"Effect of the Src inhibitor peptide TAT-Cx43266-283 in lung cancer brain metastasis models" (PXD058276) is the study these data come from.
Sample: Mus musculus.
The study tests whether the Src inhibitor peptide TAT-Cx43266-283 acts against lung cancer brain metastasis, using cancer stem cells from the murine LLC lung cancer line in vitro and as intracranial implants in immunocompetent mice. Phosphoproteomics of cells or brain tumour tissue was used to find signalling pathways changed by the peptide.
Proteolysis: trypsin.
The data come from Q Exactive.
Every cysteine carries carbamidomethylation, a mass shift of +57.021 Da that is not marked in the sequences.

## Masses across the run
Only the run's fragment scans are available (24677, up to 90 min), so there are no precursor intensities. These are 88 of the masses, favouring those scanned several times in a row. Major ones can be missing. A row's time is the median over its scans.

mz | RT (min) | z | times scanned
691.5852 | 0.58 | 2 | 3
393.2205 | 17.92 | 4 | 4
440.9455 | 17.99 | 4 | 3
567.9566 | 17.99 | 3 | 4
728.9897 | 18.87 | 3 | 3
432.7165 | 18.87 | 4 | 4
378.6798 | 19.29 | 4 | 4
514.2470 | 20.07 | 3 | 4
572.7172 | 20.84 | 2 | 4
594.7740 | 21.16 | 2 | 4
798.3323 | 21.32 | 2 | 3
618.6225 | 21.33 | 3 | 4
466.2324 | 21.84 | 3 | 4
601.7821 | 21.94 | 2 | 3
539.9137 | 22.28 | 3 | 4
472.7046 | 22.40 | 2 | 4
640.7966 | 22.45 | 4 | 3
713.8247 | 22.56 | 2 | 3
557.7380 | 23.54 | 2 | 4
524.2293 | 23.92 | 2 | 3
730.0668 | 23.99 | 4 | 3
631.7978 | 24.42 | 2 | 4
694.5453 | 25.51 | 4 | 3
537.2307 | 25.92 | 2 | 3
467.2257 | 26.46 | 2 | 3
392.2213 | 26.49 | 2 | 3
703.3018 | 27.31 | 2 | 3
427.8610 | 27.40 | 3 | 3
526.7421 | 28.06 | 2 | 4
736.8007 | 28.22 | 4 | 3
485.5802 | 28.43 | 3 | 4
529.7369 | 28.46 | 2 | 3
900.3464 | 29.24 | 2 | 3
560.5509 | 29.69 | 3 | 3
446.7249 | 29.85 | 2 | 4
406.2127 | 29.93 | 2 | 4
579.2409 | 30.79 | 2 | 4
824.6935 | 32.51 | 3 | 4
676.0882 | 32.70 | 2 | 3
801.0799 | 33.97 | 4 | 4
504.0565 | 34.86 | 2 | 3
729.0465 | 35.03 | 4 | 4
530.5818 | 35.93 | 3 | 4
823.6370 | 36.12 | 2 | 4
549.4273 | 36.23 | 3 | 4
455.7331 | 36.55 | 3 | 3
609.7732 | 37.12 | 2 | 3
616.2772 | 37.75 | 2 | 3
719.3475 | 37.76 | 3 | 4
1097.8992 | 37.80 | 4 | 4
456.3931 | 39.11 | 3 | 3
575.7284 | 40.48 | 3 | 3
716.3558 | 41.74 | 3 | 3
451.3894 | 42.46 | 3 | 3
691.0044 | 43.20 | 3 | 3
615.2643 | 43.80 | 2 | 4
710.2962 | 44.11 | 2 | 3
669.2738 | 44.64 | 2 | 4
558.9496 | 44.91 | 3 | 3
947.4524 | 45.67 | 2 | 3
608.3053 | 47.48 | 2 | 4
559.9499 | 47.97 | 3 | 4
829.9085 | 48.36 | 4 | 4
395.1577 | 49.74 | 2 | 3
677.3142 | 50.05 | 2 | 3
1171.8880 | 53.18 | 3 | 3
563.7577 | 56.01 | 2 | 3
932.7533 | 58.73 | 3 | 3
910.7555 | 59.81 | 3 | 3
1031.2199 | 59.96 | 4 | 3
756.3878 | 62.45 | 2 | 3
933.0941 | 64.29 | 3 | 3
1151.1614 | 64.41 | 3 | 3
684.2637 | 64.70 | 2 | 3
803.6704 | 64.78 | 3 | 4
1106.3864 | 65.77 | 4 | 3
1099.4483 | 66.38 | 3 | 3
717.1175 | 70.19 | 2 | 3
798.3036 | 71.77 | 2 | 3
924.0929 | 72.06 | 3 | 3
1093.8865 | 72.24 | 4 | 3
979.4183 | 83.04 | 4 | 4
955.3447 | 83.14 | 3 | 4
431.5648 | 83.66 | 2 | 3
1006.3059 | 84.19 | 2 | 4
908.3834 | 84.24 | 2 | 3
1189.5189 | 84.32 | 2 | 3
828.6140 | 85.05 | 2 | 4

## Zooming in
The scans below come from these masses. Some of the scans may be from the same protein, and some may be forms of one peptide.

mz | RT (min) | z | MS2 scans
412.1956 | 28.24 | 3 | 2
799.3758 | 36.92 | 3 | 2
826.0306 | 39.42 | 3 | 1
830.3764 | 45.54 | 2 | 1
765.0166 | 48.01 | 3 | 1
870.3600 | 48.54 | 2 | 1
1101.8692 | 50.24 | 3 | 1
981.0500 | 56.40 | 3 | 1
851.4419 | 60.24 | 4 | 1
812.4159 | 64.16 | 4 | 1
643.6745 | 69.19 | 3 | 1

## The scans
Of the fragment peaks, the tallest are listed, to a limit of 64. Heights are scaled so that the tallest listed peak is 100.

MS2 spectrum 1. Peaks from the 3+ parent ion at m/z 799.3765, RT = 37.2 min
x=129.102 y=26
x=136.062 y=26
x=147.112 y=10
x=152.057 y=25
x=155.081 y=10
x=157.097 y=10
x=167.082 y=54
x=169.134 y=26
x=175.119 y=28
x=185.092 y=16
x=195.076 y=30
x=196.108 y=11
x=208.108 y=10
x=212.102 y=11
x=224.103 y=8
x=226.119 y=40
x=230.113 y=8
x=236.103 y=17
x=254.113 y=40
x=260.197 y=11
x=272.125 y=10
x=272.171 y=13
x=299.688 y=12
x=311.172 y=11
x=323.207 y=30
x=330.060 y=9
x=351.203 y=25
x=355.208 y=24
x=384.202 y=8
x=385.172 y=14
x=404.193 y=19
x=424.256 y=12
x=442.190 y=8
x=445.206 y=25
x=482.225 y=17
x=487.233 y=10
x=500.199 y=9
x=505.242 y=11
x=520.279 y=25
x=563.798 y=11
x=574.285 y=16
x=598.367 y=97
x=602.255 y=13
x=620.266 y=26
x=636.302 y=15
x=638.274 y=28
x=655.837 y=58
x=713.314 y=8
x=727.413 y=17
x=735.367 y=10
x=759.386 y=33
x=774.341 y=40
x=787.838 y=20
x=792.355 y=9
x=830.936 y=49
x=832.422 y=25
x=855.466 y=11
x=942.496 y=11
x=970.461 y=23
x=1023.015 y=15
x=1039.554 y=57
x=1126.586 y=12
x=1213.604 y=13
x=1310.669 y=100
Interpretation: SS(+79.97)PPATDPGPVPSSPSQEPPTKR
Estimated confidence: likely
Also possible: S(+79.97)SPPATDPGPVPSSPSQEPPTKR (long shot); SSPPAT(+79.97)DPGPVPSSPSQEPPTKR (long shot)
Localization is not certain.
Source protein: UBX domain-containing protein 1 (Ubxn1, Q922Y1)
Fragment matches (first sequence):
- PG internal, 155.081
- PS-CO internal, 157.097
- PS-H2O internal, 167.082
- y1, 175.119
- PS internal, 185.092
- b3-H3PO4, 254.113
- PSS internal, 272.125
- y5^2+, 299.688
- PGPV internal, 351.203
- y6-H2O^2+, 355.208
- PATD internal, 385.172
- PPTK internal, 424.256
- PSQE internal, 442.190
- PPATD internal, 482.225
- y9^2+, 520.279
- y10^2+, 563.798
- y5, 598.367
- PSQEPP internal, 636.302
- b7-H3PO4, 638.274
- y12^2+, 655.837
- y6, 727.413
- b9-H3PO4, 792.355
- y16^2+, 830.936
- y7, 855.466
- y8, 942.496
- y20^2+, 1023.015
- y9, 1039.554
- y10, 1126.586
- y11, 1213.604
- y12, 1310.669

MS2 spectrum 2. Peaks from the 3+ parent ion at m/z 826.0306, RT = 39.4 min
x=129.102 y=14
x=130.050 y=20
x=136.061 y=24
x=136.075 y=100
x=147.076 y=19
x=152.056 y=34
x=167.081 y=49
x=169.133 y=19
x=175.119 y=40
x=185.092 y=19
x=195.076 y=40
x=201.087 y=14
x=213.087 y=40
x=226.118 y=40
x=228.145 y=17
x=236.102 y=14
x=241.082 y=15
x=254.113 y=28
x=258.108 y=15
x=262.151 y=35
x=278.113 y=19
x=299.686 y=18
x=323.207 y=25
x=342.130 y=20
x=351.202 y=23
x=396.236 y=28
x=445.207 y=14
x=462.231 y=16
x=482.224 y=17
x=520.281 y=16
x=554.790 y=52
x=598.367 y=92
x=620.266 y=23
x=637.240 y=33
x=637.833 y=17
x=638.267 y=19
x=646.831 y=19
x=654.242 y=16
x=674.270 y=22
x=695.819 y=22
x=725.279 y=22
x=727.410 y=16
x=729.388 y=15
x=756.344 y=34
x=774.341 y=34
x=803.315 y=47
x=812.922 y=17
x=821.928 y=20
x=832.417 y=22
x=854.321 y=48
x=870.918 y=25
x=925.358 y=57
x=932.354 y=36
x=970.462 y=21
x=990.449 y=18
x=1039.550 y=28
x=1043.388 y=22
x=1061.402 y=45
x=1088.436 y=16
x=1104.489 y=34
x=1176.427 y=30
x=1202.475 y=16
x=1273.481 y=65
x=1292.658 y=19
Interpretation: SS(+79.97)PPATDPGPVPSS(+79.97)PSQEPPTKR
Estimated confidence: toss-up
Also possible: S(+79.97)SPPATDPGPVPSS(+79.97)PSQEPPTKR (long shot); SSPPAT(+79.97)DPGPVPSS(+79.97)PSQEPPTKR (long shot)
Localization is not certain.
Source protein: UBX domain-containing protein 1 (Ubxn1, Q922Y1), if the peptide is right
Fragment matches (first sequence):
- y1, 175.119
- b3-H3PO4, 254.113
- y5^2+, 299.686
- PGPV internal, 351.202
- PPATD internal, 482.224
- y9^2+, 520.281
- y10-H3PO4^2+, 554.790
- y5, 598.367
- y12-H3PO4^2+, 646.831
- y12^2+, 695.819
- y6, 727.410
- y16-H3PO4^2+, 821.928
- y16^2+, 870.918
- y9, 1039.550
- y12-H3PO4, 1292.658

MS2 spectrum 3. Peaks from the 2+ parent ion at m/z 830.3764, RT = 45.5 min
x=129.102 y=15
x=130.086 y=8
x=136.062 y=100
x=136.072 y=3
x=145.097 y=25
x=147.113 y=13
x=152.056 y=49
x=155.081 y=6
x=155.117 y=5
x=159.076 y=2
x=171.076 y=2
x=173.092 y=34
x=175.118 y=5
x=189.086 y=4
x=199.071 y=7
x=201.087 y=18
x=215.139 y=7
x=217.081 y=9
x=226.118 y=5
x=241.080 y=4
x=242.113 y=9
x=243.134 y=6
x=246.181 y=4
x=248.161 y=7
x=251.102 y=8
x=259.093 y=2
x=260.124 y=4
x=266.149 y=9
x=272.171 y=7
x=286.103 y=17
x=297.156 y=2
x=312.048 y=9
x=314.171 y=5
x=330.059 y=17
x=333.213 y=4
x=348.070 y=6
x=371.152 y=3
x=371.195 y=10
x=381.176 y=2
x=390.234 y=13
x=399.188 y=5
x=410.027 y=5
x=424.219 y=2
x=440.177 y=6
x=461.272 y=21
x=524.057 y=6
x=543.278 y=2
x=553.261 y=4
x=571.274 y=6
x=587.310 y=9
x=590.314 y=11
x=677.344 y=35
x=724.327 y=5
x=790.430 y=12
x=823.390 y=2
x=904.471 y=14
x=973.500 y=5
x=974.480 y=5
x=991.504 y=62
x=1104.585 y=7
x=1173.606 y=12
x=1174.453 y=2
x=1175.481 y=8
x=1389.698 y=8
Interpretation: TASES(+79.97)ISNLSEAGSVK
Estimated confidence: near certain
Also possible: none in contention
Source protein: CAP-Gly domain-containing linker protein 1 (Clip1, Q922J3)
Fragment matches:
- y1-H2O, 129.102
- y1-NH3, 130.086
- a2, 145.097
- y1, 147.113
- b2-H2O, 155.081
- AS internal, 159.076
- b2, 173.092
- SE-CO internal, 189.086
- SE-H2O internal, 199.071
- EA internal, 201.087
- SE internal, 217.081
- b3-H2O, 242.113
- y2, 246.181
- b3, 260.124
- y3, 333.213
- b4-H2O, 371.152
- y4, 390.234
- y5, 461.272
- b6-H3PO4, 571.274
- y12-H3PO4^2+, 587.310
- y6, 590.314
- y7, 677.344
- y8, 790.430
- y9, 904.471
- y10-H2O, 973.500
- y10-NH3, 974.480
- y10, 991.504
- y11, 1104.585
- y12-H3PO4, 1173.606

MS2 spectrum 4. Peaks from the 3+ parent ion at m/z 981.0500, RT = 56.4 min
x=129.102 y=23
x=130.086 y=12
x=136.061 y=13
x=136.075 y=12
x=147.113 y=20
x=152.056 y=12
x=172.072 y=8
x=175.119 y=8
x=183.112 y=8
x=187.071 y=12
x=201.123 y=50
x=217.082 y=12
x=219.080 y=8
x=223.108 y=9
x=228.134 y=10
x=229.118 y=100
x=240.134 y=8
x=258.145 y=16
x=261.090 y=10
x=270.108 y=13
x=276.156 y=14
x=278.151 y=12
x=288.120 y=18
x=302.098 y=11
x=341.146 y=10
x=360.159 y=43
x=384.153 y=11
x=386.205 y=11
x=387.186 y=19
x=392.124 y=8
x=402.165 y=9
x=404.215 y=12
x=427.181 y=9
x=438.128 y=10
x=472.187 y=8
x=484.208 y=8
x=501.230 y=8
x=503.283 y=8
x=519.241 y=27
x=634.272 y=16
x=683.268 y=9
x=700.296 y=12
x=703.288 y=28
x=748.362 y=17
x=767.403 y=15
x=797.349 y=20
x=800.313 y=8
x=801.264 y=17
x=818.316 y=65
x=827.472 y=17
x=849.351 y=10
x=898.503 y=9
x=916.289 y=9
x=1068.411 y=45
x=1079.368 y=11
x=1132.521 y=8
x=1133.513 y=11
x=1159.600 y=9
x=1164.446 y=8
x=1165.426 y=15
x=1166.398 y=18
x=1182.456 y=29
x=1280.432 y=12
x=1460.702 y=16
Interpretation: VEMMSEAALNGNGEDLNSYDS(+79.97)DDQEK
Estimated confidence: near certain
Also possible: none in contention
Source protein: CAP-Gly domain-containing linker protein 1 (Clip1, Q922J3)
Fragment matches:
- y1-H2O, 129.102
- y1-NH3, 130.086
- immonium Y, 136.075
- y1, 147.113
- NG internal, 172.072
- a2, 201.123
- SE internal, 217.082
- MS internal, 219.080
- LN internal, 228.134
- b2, 229.118
- y2-H2O, 258.145
- EM internal, 261.090
- y2, 276.156
- GED internal, 302.098
- b3, 360.159
- y3-H2O, 386.205
- y3-NH3, 387.186
- y6-H2O^2+, 392.124
- y3, 404.215
- y4-H2O, 501.230
- y4, 519.241
- y5, 634.272
- y6-H3PO4, 703.288
- y6, 801.264
- y7-H3PO4, 818.316
- b8, 849.351
- y7, 916.289
- y9-H3PO4, 1068.411
- y8, 1079.368
- b11, 1133.513
- y9, 1166.398
- y21^2+, 1182.456
- y10, 1280.432
Apparently also in the isolation window: DATNVGDEGGFAPNILENK (2+, m/z 980.97): b2 187.071, b3 288.120, b4 402.165, y4 503.283, y8 898.503, y14 1460.702

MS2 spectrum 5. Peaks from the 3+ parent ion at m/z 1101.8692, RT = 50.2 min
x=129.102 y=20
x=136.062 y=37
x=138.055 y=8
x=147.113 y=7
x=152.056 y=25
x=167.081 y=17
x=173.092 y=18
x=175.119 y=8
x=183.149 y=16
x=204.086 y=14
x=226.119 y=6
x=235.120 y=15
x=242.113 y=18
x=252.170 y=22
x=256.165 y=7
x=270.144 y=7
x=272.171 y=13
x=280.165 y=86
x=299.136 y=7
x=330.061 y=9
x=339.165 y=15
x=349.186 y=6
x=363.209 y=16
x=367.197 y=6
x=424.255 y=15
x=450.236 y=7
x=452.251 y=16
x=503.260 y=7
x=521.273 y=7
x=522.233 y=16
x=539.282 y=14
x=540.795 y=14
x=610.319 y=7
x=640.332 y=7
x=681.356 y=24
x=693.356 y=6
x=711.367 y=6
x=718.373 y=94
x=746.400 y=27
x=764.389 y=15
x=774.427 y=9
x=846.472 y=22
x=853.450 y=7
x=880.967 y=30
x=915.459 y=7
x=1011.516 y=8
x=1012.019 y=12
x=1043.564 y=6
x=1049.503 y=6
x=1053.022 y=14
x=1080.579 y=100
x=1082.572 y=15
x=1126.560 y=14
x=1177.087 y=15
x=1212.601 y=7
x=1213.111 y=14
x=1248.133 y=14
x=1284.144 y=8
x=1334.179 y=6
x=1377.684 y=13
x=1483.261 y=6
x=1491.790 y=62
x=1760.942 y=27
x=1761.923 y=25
Interpretation: TAS(+79.97)PLSTAAATMVSSSPATPSNIPHKPSQSTAK
Estimated confidence: very likely
Also possible: none in contention
Source protein: CAP-Gly domain-containing linker protein 1 (Clip1, Q922J3)
Fragment matches:
- y1-H2O, 129.102
- y1, 147.113
- b2, 173.092
- PH internal, 235.120
- b3-H3PO4, 242.113
- PAT internal, 270.144
- PSN internal, 299.136
- b4-H3PO4, 339.165
- PATP internal, 367.197
- b5-H3PO4, 452.251
- b6-H3PO4, 539.282
- y10^2+, 540.795
- b7-H3PO4, 640.332
- b8-H3PO4, 711.367
- y7, 718.373
- y14^2+, 746.400
- y8, 846.472
- b10-H3PO4, 853.450
- y17^2+, 880.967
- y20^2+, 1011.516
- y20^2+ isotope, 1012.019
- y10, 1080.579
- y22^2+, 1126.560
- y23^2+, 1177.087
- y24^2+, 1212.601
- y24^2+ isotope, 1213.111
- y25^2+, 1248.133
- y27^2+, 1334.179
- y28^2+, 1377.684
- y14, 1491.790
- y17, 1760.942

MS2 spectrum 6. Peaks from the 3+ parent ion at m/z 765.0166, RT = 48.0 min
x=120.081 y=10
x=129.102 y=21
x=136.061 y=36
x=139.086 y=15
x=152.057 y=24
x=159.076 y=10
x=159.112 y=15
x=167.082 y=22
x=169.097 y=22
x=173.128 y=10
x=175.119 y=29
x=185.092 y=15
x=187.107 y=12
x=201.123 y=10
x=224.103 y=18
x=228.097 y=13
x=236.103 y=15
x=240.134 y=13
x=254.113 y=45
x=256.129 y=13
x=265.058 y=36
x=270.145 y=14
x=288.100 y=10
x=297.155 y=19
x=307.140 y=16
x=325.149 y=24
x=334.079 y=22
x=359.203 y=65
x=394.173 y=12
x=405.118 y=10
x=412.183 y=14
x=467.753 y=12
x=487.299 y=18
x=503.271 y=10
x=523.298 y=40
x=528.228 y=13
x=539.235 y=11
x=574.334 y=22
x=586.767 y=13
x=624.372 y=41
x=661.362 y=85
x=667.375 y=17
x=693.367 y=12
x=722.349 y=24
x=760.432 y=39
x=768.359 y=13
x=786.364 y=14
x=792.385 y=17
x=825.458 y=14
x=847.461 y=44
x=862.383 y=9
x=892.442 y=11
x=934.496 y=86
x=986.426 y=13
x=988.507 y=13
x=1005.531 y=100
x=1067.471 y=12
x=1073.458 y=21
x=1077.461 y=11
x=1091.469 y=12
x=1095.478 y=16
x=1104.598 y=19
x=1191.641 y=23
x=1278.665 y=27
Interpretation: S(+79.97)PSASSLSSMSSVASSVSSKPSR
Estimated confidence: likely
Also possible: SPS(+79.97)ASSLSSMSSVASSVSSKPSR (long shot)
Localization is not certain.
Source protein: CAP-Gly domain-containing linker protein 1 (Clip1, Q922J3)
Fragment matches (first sequence):
- SA internal, 159.076
- SV-CO internal, 159.112
- b2-H3PO4, 167.082
- SV-H2O internal, 169.097
- SL-CO internal, 173.128
- y1, 175.119
- PS internal, 185.092
- SV internal, 187.107
- SL internal, 201.123
- b3-H3PO4, 254.113
- PSA internal, 256.129
- b2, 265.058
- b4-H3PO4, 325.149
- b3-H2O, 334.079
- y3, 359.203
- b4-H2O, 405.118
- b5-H3PO4, 412.183
- y9^2+, 467.753
- y4, 487.299
- y10^2+, 503.271
- y5, 574.334
- y6, 661.362
- y7, 760.432
- b9-H3PO4, 786.364
- y16^2+, 792.385
- y8, 847.461
- y18^2+, 892.442
- y9, 934.496
- y10-NH3, 988.507
- y10, 1005.531
- b12-H3PO4, 1091.469
- y11, 1104.598
- y12, 1191.641
- y13, 1278.665

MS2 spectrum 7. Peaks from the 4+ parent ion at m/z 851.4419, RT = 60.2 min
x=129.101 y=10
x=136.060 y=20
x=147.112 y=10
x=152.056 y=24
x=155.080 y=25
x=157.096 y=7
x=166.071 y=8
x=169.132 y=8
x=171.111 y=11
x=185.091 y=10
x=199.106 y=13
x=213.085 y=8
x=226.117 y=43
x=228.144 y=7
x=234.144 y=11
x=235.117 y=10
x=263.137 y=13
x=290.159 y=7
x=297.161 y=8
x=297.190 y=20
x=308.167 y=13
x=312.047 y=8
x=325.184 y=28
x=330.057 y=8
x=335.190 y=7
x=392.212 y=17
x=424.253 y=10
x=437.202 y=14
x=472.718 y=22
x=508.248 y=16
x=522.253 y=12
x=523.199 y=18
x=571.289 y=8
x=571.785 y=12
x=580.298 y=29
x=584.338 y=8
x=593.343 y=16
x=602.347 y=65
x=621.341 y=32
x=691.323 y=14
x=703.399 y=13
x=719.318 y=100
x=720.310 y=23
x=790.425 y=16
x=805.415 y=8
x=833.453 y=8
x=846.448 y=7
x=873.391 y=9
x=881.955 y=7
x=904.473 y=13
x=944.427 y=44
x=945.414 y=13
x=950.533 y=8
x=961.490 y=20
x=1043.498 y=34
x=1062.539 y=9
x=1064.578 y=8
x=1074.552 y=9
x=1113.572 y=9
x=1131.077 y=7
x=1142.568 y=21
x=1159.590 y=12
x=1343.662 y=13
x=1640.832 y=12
Interpretation: RAS(+79.97)AGPVPGAVVIAEGLHPSLPSPTGNSTPLGTSK
Estimated confidence: near certain
Also possible: none in contention
Source protein: TBC1 domain family member 10B (Tbc1d10b, Q8BHL3)
Fragment matches:
- y1-H2O, 129.101
- y1, 147.112
- GP internal, 155.080
- PS-CO internal, 157.096
- AV internal, 171.111
- PS internal, 185.091
- PT internal, 199.106
- AGP internal, 226.117
- b2, 228.144
- y2, 234.144
- HP internal, 235.117
- b3-H3PO4, 297.161
- GLH internal, 308.167
- AGPV internal, 325.184
- y3, 335.190
- y4, 392.212
- PGAVV internal, 424.253
- b9^2+, 437.202
- b10^2+, 472.718
- b11^2+, 522.253
- b5, 523.199
- y12-H2O^2+, 571.289
- b12^2+, 571.785
- y12^2+, 580.298
- y6-H2O, 584.338
- y6, 602.347
- b7-H3PO4, 621.341
- a7, 691.323
- y7, 703.399
- b7, 719.318
- y8, 790.425
- b10-H3PO4, 846.448
- b9, 873.391
- b18^2+, 881.955
- y9, 904.473
- b10, 944.427
- y10, 961.490
- b11, 1043.498
- y11, 1062.539
- y22^2+, 1074.552
- b23-H2O^2+, 1113.572
- y23^2+, 1131.077
- b12, 1142.568
- y12, 1159.590
- y14, 1343.662
- y17, 1640.832

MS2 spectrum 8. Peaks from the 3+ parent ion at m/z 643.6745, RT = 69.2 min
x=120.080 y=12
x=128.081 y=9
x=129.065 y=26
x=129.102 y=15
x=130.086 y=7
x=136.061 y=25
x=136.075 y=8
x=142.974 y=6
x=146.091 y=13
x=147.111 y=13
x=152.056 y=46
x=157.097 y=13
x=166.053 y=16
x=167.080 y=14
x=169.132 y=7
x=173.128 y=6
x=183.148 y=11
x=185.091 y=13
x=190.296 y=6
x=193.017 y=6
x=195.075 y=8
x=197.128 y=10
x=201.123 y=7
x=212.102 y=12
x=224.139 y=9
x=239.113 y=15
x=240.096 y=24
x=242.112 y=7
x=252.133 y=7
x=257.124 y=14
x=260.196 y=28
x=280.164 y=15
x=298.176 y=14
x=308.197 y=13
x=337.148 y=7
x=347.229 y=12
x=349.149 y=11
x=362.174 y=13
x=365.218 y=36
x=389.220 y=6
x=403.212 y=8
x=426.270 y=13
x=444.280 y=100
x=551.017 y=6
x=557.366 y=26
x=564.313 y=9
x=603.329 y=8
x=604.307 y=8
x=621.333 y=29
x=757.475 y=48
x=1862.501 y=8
Interpretation: QQPPLGPSS(+79.97)SLLSLPSLK
Estimated confidence: toss-up
Also possible: QQPPLGPSSS(+79.97)LLSLPSLK (long shot); QQPPLGPS(+79.97)SSLLSLPSLK (long shot)
Localization is not certain.
Source protein: TBC1 domain family member 10B (Tbc1d10b, Q8BHL3)
Fragment matches (first sequence):
- y1-H2O, 129.102
- y1-NH3, 130.086
- y1, 147.111
- PS-CO internal, 157.097
- PS-H2O internal, 167.080
- SL-CO internal, 173.128
- PS internal, 185.091
- SL internal, 201.123
- b2-H2O, 239.113
- b2-NH3, 240.096
- GPS internal, 242.112
- b2, 257.124
- y2, 260.196
- SLP-H2O internal, 280.164
- SLP internal, 298.176
- PPL internal, 308.197
- b3-NH3, 337.148
- y3, 347.229
- PPLG internal, 365.218
- y4-H2O, 426.270
- y4, 444.280
- y5, 557.366
- b5, 564.313
- b6-H2O, 603.329
- b6-NH3, 604.307
- b6, 621.333
- y7, 757.475

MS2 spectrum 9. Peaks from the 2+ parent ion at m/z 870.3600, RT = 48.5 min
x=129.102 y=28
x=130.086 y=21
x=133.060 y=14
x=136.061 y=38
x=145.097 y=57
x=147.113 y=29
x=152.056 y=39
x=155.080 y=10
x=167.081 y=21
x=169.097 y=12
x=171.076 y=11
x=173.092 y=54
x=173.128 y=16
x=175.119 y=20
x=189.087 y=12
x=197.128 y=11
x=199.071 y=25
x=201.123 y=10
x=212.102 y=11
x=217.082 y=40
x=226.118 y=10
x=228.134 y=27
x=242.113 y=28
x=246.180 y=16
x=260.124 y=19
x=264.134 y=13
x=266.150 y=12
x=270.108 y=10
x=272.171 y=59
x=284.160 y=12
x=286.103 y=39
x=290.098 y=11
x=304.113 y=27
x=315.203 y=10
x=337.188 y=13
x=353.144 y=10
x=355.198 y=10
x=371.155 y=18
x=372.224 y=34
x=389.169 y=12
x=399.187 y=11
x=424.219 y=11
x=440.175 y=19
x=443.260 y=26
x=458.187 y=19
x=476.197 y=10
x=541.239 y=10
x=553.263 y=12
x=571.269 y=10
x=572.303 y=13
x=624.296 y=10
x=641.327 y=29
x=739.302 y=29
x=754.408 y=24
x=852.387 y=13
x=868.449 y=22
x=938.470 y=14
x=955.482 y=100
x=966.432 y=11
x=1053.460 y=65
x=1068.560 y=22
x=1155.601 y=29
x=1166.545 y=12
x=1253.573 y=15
Compared with scan 3, the neutral mass is about 79.97 Da heavier. Shared peaks include scan 3's b2, b3, y1 and y2. Moved by the same mass: scan 3's y5 to 541.239.
Interpretation: TASESISNLS(+79.97)EAGS(+79.97)VK
Estimated confidence: near certain
Also possible: none in contention
Source protein: CAP-Gly domain-containing linker protein 1 (Clip1, Q922J3)
Fragment matches:
- y1-H2O, 129.102
- y1-NH3, 130.086
- a2, 145.097
- y1, 147.113
- b2-H2O, 155.080
- b2, 173.092
- b3-H2O, 242.113
- y2, 246.180
- b3, 260.124
- SES-H2O internal, 286.103
- SES internal, 304.113
- y3-H3PO4, 315.203
- b4-H2O, 371.155
- y4-H3PO4, 372.224
- b4, 389.169
- y5-H3PO4, 443.260
- b5-H2O, 458.187
- b5, 476.197
- y5, 541.239
- b6-H2O, 571.269
- y6-H3PO4, 572.303
- y7-H3PO4, 739.302
- y8-H3PO4, 852.387
- y9-H3PO4, 966.432
- y10-H3PO4, 1053.460
- y11-H3PO4, 1166.545
- y12-H3PO4, 1253.573

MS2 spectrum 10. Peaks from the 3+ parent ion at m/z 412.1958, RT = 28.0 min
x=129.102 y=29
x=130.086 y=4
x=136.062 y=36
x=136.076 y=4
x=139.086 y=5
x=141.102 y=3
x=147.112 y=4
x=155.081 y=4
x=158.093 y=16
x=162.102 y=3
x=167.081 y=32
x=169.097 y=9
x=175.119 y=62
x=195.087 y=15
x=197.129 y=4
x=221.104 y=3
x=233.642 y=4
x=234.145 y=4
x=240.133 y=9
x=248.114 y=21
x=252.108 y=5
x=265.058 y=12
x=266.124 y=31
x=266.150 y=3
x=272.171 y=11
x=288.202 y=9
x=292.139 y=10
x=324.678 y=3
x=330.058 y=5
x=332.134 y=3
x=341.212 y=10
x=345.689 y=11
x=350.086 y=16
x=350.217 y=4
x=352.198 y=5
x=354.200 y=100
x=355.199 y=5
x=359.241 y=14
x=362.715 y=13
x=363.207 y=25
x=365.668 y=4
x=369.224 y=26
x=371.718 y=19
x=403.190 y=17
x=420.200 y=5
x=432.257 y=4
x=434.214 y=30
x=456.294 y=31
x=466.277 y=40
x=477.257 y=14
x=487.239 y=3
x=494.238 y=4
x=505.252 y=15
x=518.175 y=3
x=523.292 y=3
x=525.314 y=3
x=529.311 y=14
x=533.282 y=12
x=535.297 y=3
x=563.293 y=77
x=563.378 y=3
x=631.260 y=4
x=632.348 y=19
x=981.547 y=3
Interpretation: HGAPAAPS(+79.97)PPPR
Estimated confidence: near certain
Also possible: none in contention
Source protein: TBC1 domain family member 10B (Tbc1d10b, Q8BHL3)
Fragment matches:
- y1-NH3, 158.093
- y1, 175.119
- b2, 195.087
- y4^2+, 233.642
- APA internal, 240.133
- b3-H2O, 248.114
- b3, 266.124
- y2, 272.171
- y3-NH3, 352.198
- y6^2+, 365.668
- y3, 369.224
- b5, 434.214
- y4, 466.277
- a6, 477.257
- b6-H2O, 487.239
- b6, 505.252
- y5-H3PO4, 535.297
- y6-H3PO4, 632.348

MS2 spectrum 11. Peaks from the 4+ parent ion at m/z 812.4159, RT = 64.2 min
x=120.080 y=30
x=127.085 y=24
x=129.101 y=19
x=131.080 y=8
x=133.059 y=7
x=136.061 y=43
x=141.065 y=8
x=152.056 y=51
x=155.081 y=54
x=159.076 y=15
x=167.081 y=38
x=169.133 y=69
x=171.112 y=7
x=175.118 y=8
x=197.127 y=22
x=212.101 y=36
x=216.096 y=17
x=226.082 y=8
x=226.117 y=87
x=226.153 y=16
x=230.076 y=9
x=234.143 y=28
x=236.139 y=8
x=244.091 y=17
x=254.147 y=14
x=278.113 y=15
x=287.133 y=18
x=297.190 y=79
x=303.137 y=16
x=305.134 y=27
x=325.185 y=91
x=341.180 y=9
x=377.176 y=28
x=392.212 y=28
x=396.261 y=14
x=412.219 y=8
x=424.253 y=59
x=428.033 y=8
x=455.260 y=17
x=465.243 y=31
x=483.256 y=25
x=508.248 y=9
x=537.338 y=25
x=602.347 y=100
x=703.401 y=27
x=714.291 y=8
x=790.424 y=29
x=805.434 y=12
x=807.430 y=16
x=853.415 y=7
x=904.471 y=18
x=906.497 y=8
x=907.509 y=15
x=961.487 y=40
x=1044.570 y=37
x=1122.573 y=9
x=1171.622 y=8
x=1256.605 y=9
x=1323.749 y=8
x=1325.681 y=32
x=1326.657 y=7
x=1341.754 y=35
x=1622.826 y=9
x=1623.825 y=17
Relative to scan 7, the neutral mass is about 156.10 Da lighter. Recurring here: that scan's y2, y4, y6, y8, y9 and y10.
Interpretation: ASAGPVPGAVVIAEGLHPSLPS(+79.97)PTGNSTPLGTSK
Estimated confidence: likely
Also possible: ASAGPVPGAVVIAEGLHPS(+79.97)LPSPTGNSTPLGTSK (long shot)
Localization is not certain.
Source protein: TBC1 domain family member 10B (Tbc1d10b, Q8BHL3)
Fragment matches (first sequence):
- y1-H2O, 129.101
- a2, 131.080
- b2-H2O, 141.065
- b2, 159.076
- b3-H2O, 212.101
- SAG internal, 216.096
- AGP internal, 226.117
- y2, 234.143
- GPV internal, 254.147
- b4, 287.133
- AGPV internal, 325.185
- y4, 392.212
- PGAVV internal, 424.253
- a6, 455.260
- b6-H2O, 465.243
- b6, 483.256
- PGAVVI internal, 537.338
- y6, 602.347
- y8, 790.424
- b10, 807.430
- y9, 904.471
- b11, 906.497
- y10, 961.487
- y24-H3PO4^2+, 1171.622
- y17-H3PO4, 1622.826

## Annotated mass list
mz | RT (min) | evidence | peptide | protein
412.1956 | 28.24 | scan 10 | HGAPAAPS(+79.97)PPPR | Tbc1d10b
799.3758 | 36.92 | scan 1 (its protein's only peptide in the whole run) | SS(+79.97)PPATDPGPVPSSPSQEPPTKR (site uncertain) | Ubxn1 (rests on one peptide)
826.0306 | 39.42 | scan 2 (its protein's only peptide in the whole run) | SS(+79.97)PPATDPGPVPSS(+79.97)PSQEPPTKR (only a guess) | Ubxn1, if the peptide is right (rests on one peptide)
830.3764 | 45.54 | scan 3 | TASES(+79.97)ISNLSEAGSVK | Clip1
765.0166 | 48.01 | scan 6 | S(+79.97)PSASSLSSMSSVASSVSSKPSR (site uncertain) | Clip1
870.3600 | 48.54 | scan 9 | TASESISNLS(+79.97)EAGS(+79.97)VK | Clip1
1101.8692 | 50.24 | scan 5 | TAS(+79.97)PLSTAAATMVSSSPATPSNIPHKPSQSTAK | Clip1
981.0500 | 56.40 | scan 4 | VEMMSEAALNGNGEDLNSYDS(+79.97)DDQEK | Clip1
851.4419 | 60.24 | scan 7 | RAS(+79.97)AGPVPGAVVIAEGLHPSLPSPTGNSTPLGTSK | Tbc1d10b
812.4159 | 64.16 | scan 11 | ASAGPVPGAVVIAEGLHPSLPS(+79.97)PTGNSTPLGTSK (site uncertain) | Tbc1d10b
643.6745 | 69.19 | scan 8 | QQPPLGPSS(+79.97)SLLSLPSLK (site uncertain) | Tbc1d10b

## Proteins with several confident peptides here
- Scans 3, 4, 5, 6 and 9: 4 peptides of CAP-Gly domain-containing linker protein 1 (Clip1, Q922J3). These scans cover residues 144-176, 190-205, 309-331 and 1297-1322 of its 1391 residues.
- Scans 7, 8, 10 and 11: 4 peptides of TBC1 domain family member 10B (Tbc1d10b, Q8BHL3). These scans cover residues 15-26, 635-652 and 671-705 of its 798 residues.